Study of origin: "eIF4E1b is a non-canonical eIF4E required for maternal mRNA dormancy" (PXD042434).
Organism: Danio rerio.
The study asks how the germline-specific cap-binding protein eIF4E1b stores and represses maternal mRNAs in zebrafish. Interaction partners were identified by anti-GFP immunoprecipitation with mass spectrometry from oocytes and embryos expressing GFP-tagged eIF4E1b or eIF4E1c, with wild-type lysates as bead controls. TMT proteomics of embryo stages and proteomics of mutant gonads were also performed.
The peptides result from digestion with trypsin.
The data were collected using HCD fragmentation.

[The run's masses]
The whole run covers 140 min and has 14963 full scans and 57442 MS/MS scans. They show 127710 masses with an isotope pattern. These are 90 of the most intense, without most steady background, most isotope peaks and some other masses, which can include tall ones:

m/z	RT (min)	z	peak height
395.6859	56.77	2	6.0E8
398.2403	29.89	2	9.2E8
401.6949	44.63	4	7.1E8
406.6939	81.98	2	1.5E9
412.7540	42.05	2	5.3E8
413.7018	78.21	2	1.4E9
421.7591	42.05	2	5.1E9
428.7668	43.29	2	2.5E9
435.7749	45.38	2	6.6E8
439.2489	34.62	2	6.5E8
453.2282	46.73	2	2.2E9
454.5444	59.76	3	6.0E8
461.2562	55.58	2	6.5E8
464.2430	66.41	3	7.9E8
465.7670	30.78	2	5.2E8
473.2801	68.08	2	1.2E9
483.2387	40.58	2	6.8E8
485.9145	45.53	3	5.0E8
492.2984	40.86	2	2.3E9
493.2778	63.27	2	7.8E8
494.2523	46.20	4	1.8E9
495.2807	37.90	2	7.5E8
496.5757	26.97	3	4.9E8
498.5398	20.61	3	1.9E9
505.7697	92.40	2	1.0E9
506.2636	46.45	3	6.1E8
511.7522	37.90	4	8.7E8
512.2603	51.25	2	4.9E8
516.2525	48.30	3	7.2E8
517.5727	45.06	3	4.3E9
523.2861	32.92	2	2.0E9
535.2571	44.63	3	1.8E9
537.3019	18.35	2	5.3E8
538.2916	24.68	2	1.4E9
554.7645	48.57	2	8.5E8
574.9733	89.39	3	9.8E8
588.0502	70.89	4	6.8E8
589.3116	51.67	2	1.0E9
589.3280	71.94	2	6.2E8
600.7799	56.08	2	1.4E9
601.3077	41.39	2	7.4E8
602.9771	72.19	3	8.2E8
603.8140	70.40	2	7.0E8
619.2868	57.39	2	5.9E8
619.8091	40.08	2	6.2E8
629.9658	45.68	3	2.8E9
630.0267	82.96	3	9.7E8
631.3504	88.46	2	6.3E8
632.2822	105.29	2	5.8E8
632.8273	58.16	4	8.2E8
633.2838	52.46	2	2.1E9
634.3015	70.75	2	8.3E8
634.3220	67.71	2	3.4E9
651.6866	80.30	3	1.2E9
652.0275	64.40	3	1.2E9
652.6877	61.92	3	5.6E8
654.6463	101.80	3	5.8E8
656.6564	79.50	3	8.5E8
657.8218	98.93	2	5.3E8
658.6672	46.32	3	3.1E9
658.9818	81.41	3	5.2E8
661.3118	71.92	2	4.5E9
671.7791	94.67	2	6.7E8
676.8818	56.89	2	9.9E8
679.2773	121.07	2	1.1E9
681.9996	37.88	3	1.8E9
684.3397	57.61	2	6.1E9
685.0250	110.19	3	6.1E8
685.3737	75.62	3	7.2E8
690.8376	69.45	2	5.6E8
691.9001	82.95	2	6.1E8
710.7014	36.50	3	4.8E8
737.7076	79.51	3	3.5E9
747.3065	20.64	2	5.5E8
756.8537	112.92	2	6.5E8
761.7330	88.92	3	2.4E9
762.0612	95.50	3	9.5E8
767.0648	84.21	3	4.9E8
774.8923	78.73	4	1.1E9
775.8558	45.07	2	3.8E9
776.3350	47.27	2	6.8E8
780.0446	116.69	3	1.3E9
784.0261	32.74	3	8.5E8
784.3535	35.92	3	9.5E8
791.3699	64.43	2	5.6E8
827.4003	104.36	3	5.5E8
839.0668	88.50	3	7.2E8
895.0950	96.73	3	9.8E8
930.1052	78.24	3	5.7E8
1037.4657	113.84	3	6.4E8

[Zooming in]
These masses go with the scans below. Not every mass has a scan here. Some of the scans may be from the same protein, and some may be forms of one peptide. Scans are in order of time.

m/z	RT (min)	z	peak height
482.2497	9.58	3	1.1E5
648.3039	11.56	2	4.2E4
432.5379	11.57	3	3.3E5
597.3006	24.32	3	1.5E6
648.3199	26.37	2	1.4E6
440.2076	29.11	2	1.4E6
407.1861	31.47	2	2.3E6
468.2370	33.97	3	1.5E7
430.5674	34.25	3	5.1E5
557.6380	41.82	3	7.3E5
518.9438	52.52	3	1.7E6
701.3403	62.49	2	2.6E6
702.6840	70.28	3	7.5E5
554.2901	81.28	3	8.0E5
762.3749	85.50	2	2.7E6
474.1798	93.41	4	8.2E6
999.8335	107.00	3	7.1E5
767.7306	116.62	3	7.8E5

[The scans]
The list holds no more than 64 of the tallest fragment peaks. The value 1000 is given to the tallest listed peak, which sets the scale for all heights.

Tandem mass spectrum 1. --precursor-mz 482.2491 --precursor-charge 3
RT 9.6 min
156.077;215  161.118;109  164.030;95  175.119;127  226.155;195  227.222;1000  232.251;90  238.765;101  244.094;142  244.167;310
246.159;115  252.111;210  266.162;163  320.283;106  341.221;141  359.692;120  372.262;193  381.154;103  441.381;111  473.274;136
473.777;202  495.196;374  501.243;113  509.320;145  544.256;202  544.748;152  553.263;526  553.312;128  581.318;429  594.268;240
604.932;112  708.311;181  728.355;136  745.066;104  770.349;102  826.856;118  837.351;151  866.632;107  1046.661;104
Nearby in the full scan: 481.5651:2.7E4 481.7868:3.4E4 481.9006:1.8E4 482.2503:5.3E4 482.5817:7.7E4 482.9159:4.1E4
Fragment ions: 244.167: y2; 372.262: y3; 509.320: y4; 252.111: b2; 381.154: b3; 495.196: b4; 594.268: b5; 708.311: b6; 837.351: b7; 226.155: y2-18
Plausible peptides:
  HNENVNEVHKPK (0.99)
Source protein: Leiomodin-1 (lmod1b, A0AC58GSZ5)

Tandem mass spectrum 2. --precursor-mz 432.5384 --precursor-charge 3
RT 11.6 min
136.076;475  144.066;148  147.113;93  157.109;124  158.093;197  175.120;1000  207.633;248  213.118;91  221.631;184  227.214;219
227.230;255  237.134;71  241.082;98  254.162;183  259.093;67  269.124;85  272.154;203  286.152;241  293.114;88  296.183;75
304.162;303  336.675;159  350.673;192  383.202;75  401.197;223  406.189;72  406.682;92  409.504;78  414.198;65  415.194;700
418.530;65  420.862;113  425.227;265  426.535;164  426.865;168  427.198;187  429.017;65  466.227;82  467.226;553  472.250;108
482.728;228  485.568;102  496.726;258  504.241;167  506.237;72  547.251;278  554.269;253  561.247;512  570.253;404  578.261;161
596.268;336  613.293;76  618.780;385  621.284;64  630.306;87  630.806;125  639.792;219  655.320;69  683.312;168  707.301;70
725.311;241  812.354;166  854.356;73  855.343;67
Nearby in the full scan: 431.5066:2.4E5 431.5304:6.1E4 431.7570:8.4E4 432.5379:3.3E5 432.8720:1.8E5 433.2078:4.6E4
Fragment ions: 175.120: y1; 304.162: y2; 467.226: y3; 596.268: y4; 725.311: y5; 854.356: y6; 570.253: y8^2; 157.109: b2^2; 221.631: b3^2; 286.152: b4^2; 350.673: b5^2; 415.194: b6^2; 496.726: b7^2; 561.247: b8^2; 158.093: y1-17; 578.261: y4-18; 707.301: y5-18; 296.183: b2-17; 425.227: b3-17; 213.118: b3-17^2; 554.269: b4-17; 683.312: b5-17; 812.354: b6-17; 406.189: b6-18^2; 406.682: b6-17^2; 426.535: precursor-18^3; 426.865: precursor-17^3; 241.082: EE-18 internal; 259.093: EE internal; 293.114: EY internal; 136.076: imm(Y); 427.198: precursor-17^3+i
Plausible peptides:
  RREEEEYER (0.99)
Source protein: Golgi resident protein GCP60 (acbd3, A0AB32TAF6)

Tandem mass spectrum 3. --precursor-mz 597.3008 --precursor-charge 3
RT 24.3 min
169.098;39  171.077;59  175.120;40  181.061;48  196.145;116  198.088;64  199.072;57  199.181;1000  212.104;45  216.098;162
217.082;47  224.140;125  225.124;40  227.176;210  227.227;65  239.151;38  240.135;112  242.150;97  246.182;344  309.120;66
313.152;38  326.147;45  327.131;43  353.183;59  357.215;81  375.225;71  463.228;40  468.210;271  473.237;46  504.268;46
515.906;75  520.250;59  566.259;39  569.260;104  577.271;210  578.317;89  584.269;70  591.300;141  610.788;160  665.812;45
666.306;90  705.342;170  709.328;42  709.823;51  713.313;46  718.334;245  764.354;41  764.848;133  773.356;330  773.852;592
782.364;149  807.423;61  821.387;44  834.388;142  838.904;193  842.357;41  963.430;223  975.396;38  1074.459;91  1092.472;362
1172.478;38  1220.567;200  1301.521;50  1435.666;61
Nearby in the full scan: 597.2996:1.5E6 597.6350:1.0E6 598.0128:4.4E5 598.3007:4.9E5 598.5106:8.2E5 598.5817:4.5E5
Fragment ions: 246.182: y2; 375.225: y3; 504.268: y4; 591.300: y5; 705.342: y6; 834.388: y7; 963.430: y8; 1092.472: y9; 1220.567: y10; 610.788: y10^2; 1435.666: y12; 718.334: y12^2; 782.364: y13^2; 838.904: y14^2; 227.176: b2; 357.215: y3-18; 1074.459: y9-18; 665.812: y11-18^2; 666.306: y11-17^2; 709.328: y12-18^2; 709.823: y12-17^2; 773.356: y13-18^2; 773.852: y13-17^2; 199.181: a2; 198.088: QS-18 internal; 199.072: SE-18 internal; 216.098: QS internal; 217.082: SE internal; 242.150: LQ internal; 473.237: SQKE internal
Plausible peptides:
  LLQSQKEEENSEEVK (0.99)
Source protein: ATP-dependent RNA helicase (ddx18, Q6DRL1)

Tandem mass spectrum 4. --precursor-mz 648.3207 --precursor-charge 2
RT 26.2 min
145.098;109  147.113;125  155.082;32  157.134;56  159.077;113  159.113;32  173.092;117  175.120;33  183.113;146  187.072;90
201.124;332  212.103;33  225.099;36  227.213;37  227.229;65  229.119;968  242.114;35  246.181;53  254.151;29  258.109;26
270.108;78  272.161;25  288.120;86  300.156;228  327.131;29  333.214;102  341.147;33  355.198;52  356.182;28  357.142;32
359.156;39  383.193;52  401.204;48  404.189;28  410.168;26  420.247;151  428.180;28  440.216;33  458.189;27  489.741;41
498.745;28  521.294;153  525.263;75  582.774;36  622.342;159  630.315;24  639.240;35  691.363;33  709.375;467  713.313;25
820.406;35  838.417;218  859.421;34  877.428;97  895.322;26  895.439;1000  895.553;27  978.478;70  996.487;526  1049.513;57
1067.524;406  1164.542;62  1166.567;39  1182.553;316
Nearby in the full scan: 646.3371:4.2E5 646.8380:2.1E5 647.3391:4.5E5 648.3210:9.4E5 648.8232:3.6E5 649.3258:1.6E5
Fragment ions: 147.113: y1; 246.181: y2; 333.214: y3; 420.247: y4; 521.294: y5; 622.342: y6; 709.375: y7; 838.417: y8; 895.439: y9; 996.487: y10; 498.745: y10^2; 1067.524: y11; 1182.553: y12; 229.119: b2; 300.156: b3; 401.204: b4; 691.363: y7-18; 820.406: y8-18; 877.428: y9-18; 978.478: y10-18; 489.741: y10-18^2; 1049.513: y11-18; 525.263: y11-18^2; 1164.542: y12-18; 582.774: y12-18^2; 383.193: b4-18; 440.216: b5-18; 201.124: a2; 272.161: a3; 145.098: AT-28 internal; 155.082: AT-18 internal; 159.077: TG internal; 173.092: AT internal; 187.072: DA internal; 270.108: DAT-18 internal; 288.120: DAT internal; 359.156: ATGE internal
Plausible peptides:
  LDATGESTTSSVK (0.99)
Source protein: ATP-dependent RNA helicase (ddx18, Q6DRL1)

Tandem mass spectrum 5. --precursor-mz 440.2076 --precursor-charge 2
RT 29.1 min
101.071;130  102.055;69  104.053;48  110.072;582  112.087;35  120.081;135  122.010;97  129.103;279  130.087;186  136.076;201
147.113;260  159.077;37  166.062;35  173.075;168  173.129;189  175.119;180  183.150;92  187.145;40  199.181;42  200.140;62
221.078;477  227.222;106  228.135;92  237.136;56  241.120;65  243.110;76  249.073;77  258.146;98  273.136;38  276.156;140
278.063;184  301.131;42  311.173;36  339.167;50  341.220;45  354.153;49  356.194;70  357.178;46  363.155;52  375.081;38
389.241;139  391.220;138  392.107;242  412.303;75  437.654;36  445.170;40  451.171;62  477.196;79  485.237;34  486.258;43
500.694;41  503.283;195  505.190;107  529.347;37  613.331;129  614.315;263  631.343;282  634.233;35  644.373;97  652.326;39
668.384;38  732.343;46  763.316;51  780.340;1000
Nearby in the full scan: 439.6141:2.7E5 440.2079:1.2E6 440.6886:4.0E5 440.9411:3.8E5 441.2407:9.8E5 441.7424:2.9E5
Fragment ions: 147.113: y1; 276.156: y2; 389.241: y3; 503.283: y4; 631.343: y5; 780.340: y6; 249.073: b2; 129.103: y1-18; 130.087: y1-17; 258.146: y2-18; 486.258: y4-17; 613.331: y5-18; 614.315: y5-17; 763.316: y6-17; 221.078: a2; 200.140: NL-28 internal; 228.135: NL internal; 243.110: QN internal; 278.063: C[+45.9877]Q internal; 339.167: NLE-18 internal; 356.194: QNL internal; 357.178: NLE internal; 392.107: C[+45.9877]QN internal; 485.237: QNLE internal; 505.190: C[+45.9877]QNL internal; 101.071: imm(Q); 102.055: imm(E)
Plausible peptides:
  VC[+45.9877]QNLEK (0.90)
Source protein: Dipeptidyl peptidase 3 (dpp3, Q6DI20)

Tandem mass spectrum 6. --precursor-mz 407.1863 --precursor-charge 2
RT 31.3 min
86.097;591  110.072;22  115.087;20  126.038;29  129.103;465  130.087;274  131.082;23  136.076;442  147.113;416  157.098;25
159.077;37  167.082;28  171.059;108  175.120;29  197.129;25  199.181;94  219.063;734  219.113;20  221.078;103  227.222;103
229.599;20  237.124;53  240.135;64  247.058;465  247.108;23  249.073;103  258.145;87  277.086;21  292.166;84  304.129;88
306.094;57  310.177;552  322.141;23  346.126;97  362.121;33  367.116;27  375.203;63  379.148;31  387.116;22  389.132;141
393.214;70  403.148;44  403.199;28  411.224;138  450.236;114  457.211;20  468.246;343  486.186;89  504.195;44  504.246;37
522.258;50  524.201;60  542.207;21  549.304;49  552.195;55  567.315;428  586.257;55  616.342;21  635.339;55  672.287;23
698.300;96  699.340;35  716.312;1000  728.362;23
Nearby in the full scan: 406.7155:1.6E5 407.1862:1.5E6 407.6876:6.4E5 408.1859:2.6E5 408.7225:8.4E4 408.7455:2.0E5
Fragment ions: 147.113: y1; 310.177: y2; 468.246: y4; 716.312: y6; 197.129: b2; 346.126: b3; 504.195: b5; 129.103: y1-18; 130.087: y1-17; 292.166: y2-18; 450.236: y4-18; 698.300: y6-18; 486.186: b5-18; 131.082: SA-28 internal; 159.077: SA internal; 221.078: VC[+45.9877]-28 internal; 249.073: VC[+45.9877] internal; 304.129: SAY-18 internal; 322.141: SAY internal; 136.076: imm(Y)
Plausible peptides:
  PVC[+45.9877]SAYK (0.90)
Source protein: THAP domain-containing protein 1 (zgc:153292, A0A2R8QQZ2)

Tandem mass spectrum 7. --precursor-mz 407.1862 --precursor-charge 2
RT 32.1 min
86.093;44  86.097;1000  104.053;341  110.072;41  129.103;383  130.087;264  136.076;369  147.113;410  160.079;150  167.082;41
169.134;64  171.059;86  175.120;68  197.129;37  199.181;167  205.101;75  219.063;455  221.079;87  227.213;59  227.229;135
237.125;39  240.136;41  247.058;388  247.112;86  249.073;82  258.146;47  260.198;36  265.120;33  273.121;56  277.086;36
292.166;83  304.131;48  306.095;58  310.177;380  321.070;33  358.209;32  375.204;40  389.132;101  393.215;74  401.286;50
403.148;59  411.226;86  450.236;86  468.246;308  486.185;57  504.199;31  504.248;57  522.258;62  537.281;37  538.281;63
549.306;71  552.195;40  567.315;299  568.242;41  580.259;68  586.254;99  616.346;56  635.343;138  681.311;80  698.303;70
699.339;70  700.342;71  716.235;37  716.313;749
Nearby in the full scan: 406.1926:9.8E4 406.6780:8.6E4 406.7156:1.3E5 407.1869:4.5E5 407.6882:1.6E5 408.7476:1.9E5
Same precursor as scan 6. Recurring here: scan 6's b2, b5, y1, y2, y4 and y6.
Fragment ions: 147.113: y1; 310.177: y2; 468.246: y4; 716.313: y6; 197.129: b2; 504.199: b5; 129.103: y1-18; 130.087: y1-17; 292.166: y2-18; 450.236: y4-18; 698.303: y6-18; 486.185: b5-18; 169.134: a2; 136.076: imm(Y)
Plausible peptides:
  PVC[+45.9877]SAYK (0.90)
Source protein: THAP domain-containing protein 1 (zgc:153292, A0A2R8QQZ2)

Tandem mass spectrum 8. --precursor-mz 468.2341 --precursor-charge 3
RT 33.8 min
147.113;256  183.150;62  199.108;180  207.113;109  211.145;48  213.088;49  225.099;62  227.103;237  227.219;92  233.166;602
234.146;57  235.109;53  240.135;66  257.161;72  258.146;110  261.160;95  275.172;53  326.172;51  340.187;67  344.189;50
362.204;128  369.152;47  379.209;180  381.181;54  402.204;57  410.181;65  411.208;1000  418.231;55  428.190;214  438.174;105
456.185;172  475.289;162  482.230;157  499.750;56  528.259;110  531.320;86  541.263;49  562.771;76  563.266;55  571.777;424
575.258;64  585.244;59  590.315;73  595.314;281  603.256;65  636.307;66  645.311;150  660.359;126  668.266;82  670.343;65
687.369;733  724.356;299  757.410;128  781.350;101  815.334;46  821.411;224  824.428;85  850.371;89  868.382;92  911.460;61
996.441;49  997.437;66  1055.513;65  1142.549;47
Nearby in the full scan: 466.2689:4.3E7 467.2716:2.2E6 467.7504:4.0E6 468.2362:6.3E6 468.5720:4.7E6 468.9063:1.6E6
Fragment ions: no ion series assigned
Plausible peptides: none found
A peptide near this m/z would explain some peaks: IFSGSSHPDLSQK, charge 3, m/z 468.24; its peaks: 147.113: y1; 261.160: b2; 275.172: y2; 362.204: y3; 475.289: y4; 590.315: y5; 687.369: y6; 824.428: y7; 911.460: y8; 1055.513: y10; 1142.549: y11

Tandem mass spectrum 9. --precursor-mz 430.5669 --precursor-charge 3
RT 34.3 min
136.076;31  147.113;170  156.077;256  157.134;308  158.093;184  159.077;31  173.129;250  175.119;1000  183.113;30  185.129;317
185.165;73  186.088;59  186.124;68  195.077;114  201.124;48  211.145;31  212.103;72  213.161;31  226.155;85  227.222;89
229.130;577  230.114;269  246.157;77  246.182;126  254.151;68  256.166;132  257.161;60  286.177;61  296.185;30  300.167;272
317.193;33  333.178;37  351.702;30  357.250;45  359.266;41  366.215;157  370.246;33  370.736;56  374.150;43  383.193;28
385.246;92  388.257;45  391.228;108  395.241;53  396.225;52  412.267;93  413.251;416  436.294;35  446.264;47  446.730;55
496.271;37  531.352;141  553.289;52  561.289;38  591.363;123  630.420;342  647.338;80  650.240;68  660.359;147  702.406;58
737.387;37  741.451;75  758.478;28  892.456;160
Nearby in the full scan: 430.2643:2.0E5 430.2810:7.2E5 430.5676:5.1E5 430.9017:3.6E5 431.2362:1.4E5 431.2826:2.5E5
Fragment ions: 156.077: y1; 366.215: y3; 591.363: y5; 296.185: y5^2; 892.456: y8; 446.730: y8^2; 496.271: y9^2; 553.289: y11^2; 185.129: b2; 351.702: y6-18^2; 157.134: a2; 186.088: AGG internal; 436.294: PKPL internal
Plausible peptides:
  LAGGVGDEPKPLH (0.99)
Source protein: Phosphoacetylglucosamine mutase (pgm3, Q5XFY0)

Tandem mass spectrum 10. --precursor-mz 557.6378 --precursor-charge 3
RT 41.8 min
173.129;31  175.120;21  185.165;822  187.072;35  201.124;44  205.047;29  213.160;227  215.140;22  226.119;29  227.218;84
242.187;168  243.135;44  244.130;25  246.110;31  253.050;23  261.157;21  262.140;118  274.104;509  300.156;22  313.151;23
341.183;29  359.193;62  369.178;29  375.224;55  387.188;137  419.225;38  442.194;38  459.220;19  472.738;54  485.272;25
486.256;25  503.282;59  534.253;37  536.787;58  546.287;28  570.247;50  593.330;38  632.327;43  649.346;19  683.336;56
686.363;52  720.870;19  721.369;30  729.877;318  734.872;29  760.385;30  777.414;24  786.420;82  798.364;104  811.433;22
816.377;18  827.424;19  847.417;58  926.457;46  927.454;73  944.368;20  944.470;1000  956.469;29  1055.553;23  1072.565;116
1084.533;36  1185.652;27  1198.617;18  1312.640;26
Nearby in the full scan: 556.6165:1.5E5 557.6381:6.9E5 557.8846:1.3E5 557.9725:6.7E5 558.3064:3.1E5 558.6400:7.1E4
Fragment ions: 262.140: y2; 375.224: y3; 503.282: y4; 632.327: y5; 760.385: y6; 847.417: y7; 944.470: y8; 472.738: y8^2; 1072.565: y9; 536.787: y9^2; 1185.652: y10; 593.330: y10^2; 686.363: y12^2; 729.877: y13^2; 786.420: y14^2; 213.160: b2; 486.256: b5; 244.130: y2-18; 485.272: y4-18; 926.457: y8-18; 720.870: y13-18^2; 721.369: y13-17^2; 777.414: y14-18^2; 185.165: a2; 173.129: LS-28 internal; 187.072: GE internal; 201.124: LS internal; 215.140: EL-28 internal; 242.187: LK internal; 243.135: EL internal; 274.104: SGE internal; 300.156: GEL internal; 313.151: PSQ internal; 387.188: LSGE internal; 442.194: PSQE internal; 683.336: PSQEQL internal
Plausible peptides:
  VLSGELKPSQEQLDK (0.99)
Source protein: Partner of Y14 and mago (pym1, Q6PH11)

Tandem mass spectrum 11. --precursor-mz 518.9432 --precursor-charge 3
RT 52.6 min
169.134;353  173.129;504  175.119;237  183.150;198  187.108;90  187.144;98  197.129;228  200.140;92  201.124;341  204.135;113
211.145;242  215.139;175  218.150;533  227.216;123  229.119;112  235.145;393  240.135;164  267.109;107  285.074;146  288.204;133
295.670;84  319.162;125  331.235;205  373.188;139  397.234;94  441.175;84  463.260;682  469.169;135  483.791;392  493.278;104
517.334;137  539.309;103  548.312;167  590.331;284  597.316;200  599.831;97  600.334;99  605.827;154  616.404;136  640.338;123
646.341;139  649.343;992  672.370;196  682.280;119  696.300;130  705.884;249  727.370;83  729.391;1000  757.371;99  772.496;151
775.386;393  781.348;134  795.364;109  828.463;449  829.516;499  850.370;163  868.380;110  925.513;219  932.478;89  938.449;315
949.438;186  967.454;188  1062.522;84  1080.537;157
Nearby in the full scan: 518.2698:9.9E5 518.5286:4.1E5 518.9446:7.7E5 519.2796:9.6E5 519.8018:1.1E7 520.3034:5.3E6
Fragment ions: 218.150: y2; 331.235: y3; 517.334: y5; 616.404: y6; 772.496: y8; 829.516: y9; 483.791: y10^2; 548.312: y11^2; 605.827: y12^2; 649.343: y13^2; 705.884: y14^2; 200.140: y2-18; 201.124: y2-17; 539.309: y11-18^2; 597.316: y12-17^2; 640.338: y13-18^2; 240.135: b3-18; 469.169: SDEH internal
Plausible peptides:
  GSLSDEHGGVVSVLAK (0.99)
Source protein: Ragulator complex protein LAMTOR5 isoform X1 (lamtor5, A0AC58G5Z4)
Probable second peptide in the scan: IPVGPETLGR, charge 2, m/z 519.80; its peaks: 175.119: y1; 211.145: b2; 672.370: y6; 729.391: y7; 828.463: y8; 925.513: y9

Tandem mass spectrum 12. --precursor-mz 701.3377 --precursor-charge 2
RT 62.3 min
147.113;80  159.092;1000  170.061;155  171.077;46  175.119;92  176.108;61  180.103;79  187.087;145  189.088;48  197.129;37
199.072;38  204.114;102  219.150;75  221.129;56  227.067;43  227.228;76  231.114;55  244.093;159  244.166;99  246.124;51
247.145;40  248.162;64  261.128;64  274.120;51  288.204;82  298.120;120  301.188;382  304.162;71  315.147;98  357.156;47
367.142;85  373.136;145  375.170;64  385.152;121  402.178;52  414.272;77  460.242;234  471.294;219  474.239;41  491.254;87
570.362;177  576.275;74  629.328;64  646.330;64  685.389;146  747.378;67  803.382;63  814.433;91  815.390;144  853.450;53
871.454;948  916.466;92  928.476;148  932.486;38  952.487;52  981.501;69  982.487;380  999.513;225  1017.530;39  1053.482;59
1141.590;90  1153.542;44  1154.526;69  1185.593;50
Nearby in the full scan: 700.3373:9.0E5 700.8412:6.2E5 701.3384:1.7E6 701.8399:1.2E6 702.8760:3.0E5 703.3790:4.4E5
Fragment ions: 147.113: y1; 244.166: y2; 301.188: y3; 414.272: y4; 471.294: y5; 570.362: y6; 685.389: y7; 814.433: y8; 871.454: y9; 999.513: y10; 1185.593: y11; 853.450: y9-18; 981.501: y10-18; 982.487: y10-17; 491.254: y10-18^2; 199.072: b2-18; 385.152: b3-18; 189.088: a2; 375.170: a3; 246.124: SW-28 internal; 274.120: SW internal; 315.147: WQ internal; 402.178: SWQ internal; 159.092: imm(W)
Plausible peptides:
  ESWQGEDVGIGPK (0.99)
Source protein: Splicing factor 3B subunit 2 (sf3b2, A7YT51)

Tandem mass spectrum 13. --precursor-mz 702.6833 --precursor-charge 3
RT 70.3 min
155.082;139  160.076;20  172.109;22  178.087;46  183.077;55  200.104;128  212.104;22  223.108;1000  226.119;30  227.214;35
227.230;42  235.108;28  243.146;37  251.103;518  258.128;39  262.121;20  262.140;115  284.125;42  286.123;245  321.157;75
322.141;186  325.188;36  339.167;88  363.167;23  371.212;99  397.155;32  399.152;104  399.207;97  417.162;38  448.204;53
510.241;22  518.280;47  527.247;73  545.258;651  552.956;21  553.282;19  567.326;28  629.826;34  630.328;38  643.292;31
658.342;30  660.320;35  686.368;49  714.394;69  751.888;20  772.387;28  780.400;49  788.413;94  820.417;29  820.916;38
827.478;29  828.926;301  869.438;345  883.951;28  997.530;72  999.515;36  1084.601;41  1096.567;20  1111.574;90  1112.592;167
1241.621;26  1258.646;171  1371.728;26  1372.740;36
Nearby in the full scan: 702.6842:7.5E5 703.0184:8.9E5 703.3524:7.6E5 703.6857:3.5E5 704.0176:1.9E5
Fragment ions: 262.140: y2; 448.204: y4; 545.258: y5; 658.342: y6; 772.387: y7; 869.438: y8; 997.530: y9; 1111.574: y10; 1258.646: y11; 629.826: y11^2; 1371.728: y12; 686.368: y12^2; 751.888: y13^2; 780.400: y14^2; 828.926: y15^2; 251.103: b2; 322.141: b3; 527.247: y5-18; 1241.621: y11-17; 820.417: y15-17^2; 883.951: y16-18^2; 820.916: b15-18^2; 223.108: a2; 155.082: PG internal; 172.109: AQ-28 internal; 200.104: AQ internal; 212.104: PN internal; 226.119: QP internal; 235.108: YA internal; 243.146: NK internal; 262.121: FN internal; 284.125: PGE internal; 286.123: PGM internal; 325.188: PNI internal; 363.167: YAQ internal; 399.152: PGED internal; 399.207: PGMI internal; 660.320: PGMIFN internal; 630.328: y11^2+i; 1372.740: y12+i
Plausible peptides:
  SYAQPGMIFNKPNIPGEDK (0.99)
Source protein: Splicing factor 3B subunit 2 (sf3b2, A7YT51)

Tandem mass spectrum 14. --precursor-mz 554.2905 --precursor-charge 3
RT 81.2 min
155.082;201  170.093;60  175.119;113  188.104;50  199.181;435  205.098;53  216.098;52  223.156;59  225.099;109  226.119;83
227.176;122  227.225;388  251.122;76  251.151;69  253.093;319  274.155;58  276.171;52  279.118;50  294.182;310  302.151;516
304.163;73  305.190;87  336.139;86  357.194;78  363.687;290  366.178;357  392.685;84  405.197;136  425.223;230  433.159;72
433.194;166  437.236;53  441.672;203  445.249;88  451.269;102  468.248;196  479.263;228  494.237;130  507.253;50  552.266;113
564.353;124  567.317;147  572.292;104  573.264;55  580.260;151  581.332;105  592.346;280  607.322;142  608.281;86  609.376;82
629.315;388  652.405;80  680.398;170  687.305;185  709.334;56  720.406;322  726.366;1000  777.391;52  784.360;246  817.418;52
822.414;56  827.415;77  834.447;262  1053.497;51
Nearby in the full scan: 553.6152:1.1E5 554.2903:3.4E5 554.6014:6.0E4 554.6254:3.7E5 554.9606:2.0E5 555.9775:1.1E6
Fragment ions: 294.182: y2; 425.223: y3; 572.292: y4; 629.315: y5; 726.366: y6; 363.687: y6^2; 827.415: y7; 227.176: b2; 479.263: b4; 592.346: b5; 720.406: b6; 834.447: b7; 468.248: b8^2; 276.171: y2-18; 709.334: y6-17; 817.418: b7-17; 199.181: a2; 451.269: a4; 564.353: a5; 155.082: PG internal; 188.104: NT-28 internal; 205.098: GF internal; 216.098: NT internal; 223.156: HL-28 internal; 225.099: DH-28 internal; 251.122: FM-28 internal; 251.151: HL internal; 253.093: DH internal; 279.118: FM internal; 302.151: PGF internal; 336.139: GFM internal; 366.178: LDH internal; 433.194: PGFM internal; 494.237: DHLQ internal; 580.260: PGFMF internal
Plausible peptides:
  LLDHLQNTPGFMFK (0.99)
Source protein: ATP-dependent RNA helicase (ddx18, Q6DRL1)

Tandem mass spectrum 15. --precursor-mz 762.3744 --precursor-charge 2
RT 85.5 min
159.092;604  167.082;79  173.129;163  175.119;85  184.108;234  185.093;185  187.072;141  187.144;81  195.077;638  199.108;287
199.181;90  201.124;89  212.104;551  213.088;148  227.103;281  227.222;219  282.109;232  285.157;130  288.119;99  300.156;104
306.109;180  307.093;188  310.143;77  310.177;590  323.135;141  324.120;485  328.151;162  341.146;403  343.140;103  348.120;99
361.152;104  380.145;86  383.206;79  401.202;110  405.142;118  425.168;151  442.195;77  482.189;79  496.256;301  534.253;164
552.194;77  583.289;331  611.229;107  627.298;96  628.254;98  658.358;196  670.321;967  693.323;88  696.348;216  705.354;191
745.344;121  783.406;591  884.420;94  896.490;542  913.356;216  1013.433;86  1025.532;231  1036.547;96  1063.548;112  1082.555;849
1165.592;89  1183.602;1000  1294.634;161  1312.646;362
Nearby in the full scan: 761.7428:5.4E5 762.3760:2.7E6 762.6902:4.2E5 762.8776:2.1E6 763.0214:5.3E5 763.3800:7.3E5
Fragment ions: 310.177: y2; 496.256: y3; 583.289: y4; 670.321: y5; 783.406: y6; 896.490: y7; 1025.532: y8; 1082.555: y9; 1183.602: y10; 1312.646: y11; 705.354: y12^2; 212.104: b2; 341.146: b3; 442.195: b4; 628.254: b6; 1165.592: y10-18; 1294.634: y11-18; 696.348: y12-18^2; 195.077: b2-17; 323.135: b3-18; 324.120: b3-17; 425.168: b4-17; 482.189: b5-17; 611.229: b6-17; 184.108: a2; 173.129: IS-28 internal; 187.072: GE internal; 199.108: PE-28 internal; 201.124: IS internal; 227.103: PE internal; 288.119: ETG internal; 300.156: GEL internal; 310.143: PET-18 internal; 328.151: PET internal; 343.140: SSW-18 internal; 361.152: SSW internal; 401.202: TGEL internal; 627.298: PETGEL internal; 159.092: imm(W)
Plausible peptides:
  NPETGELISSWYK (0.99)
Source protein: Dipeptidyl peptidase 3 (dpp3, Q6DI20)

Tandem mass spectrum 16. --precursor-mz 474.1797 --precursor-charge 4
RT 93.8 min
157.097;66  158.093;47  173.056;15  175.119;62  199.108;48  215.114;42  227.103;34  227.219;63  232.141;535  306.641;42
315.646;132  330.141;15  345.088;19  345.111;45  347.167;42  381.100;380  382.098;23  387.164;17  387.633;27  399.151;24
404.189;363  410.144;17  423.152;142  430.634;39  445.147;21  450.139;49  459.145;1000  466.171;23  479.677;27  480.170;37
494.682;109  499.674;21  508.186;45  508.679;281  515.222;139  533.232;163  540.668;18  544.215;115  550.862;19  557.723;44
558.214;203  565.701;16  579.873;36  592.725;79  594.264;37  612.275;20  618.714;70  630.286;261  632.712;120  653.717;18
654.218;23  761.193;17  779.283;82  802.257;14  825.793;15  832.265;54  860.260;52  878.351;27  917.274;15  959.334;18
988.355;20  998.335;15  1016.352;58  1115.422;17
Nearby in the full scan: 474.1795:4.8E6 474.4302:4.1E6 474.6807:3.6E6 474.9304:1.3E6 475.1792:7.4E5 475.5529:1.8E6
Fragment ions: no ion series assigned
Plausible peptides: unassigned

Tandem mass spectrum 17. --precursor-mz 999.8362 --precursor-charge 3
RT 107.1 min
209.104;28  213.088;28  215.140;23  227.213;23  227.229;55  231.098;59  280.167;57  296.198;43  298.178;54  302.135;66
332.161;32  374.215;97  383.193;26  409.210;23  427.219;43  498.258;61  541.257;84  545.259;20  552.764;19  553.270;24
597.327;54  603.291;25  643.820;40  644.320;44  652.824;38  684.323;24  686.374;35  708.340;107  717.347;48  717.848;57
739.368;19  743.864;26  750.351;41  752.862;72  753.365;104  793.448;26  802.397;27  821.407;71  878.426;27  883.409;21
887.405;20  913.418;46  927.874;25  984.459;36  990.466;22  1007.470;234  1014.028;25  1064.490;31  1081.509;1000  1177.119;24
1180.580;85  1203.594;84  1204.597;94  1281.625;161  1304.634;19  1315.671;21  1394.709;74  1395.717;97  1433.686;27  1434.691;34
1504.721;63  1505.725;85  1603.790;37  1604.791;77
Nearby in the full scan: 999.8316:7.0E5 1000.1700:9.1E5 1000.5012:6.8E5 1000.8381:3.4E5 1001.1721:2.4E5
Fragment ions: no ion series assigned
Plausible peptides: none found

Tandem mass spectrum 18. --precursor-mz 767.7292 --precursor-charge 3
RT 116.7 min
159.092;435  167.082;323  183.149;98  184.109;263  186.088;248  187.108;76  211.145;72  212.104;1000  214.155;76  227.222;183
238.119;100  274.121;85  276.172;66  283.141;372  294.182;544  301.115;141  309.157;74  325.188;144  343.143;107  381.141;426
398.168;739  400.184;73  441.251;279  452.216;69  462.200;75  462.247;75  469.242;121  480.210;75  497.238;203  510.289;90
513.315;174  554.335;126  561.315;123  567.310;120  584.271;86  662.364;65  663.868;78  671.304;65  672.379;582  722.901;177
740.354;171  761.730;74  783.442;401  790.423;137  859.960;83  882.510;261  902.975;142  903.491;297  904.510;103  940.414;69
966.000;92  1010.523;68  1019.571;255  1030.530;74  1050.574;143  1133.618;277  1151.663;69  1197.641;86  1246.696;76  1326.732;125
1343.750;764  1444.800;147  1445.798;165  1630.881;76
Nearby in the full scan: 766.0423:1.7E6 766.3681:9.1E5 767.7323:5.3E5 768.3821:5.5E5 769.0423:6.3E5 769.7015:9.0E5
Fragment ions: no ion series assigned
Plausible peptides: not identified

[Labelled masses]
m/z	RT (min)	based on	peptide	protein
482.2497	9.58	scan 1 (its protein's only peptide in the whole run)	HNENVNEVHKPK	lmod1b (rests on one peptide)
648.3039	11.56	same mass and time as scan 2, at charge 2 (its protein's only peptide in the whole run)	RREEEEYER	acbd3 (rests on one peptide)
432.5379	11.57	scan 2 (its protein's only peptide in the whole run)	RREEEEYER	acbd3 (rests on one peptide)
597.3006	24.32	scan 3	LLQSQKEEENSEEVK	ddx18
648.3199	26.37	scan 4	LDATGESTTSSVK	ddx18
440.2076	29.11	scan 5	VC[+45.9877]QNLEK	dpp3
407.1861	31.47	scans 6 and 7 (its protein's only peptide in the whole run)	PVC[+45.9877]SAYK	THAP domain-containing protein 1 (A0A2R8QQZ2) (rests on one peptide)
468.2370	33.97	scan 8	not assigned	-
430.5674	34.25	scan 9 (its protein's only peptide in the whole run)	LAGGVGDEPKPLH	pgm3 (rests on one peptide)
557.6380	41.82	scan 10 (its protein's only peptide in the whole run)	VLSGELKPSQEQLDK	pym1 (rests on one peptide)
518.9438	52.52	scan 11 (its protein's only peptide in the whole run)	GSLSDEHGGVVSVLAK	lamtor5 (rests on one peptide)
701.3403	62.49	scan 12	ESWQGEDVGIGPK	sf3b2
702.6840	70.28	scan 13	SYAQPGMIFNKPNIPGEDK	sf3b2
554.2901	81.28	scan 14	LLDHLQNTPGFMFK	ddx18
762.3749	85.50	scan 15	NPETGELISSWYK	dpp3
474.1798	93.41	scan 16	not assigned	-
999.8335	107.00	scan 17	not assigned	-
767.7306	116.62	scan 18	not assigned	-

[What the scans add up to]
- Scans 3, 4 and 14: 3 peptides of ATP-dependent RNA helicase (ddx18, Q6DRL1). These scans cover residues 25-39, 83-95 and 294-307 of its 653 residues.
- Scans 5 and 15: 2 peptides of Dipeptidyl peptidase 3 (dpp3, Q6DI20). These scans cover residues 258-264 and 478-490 of its 727 residues.
- Scans 12 and 13: 2 peptides of Splicing factor 3B subunit 2 (sf3b2, A7YT51). These scans cover residues 45-63 and 194-206 of its 825 residues.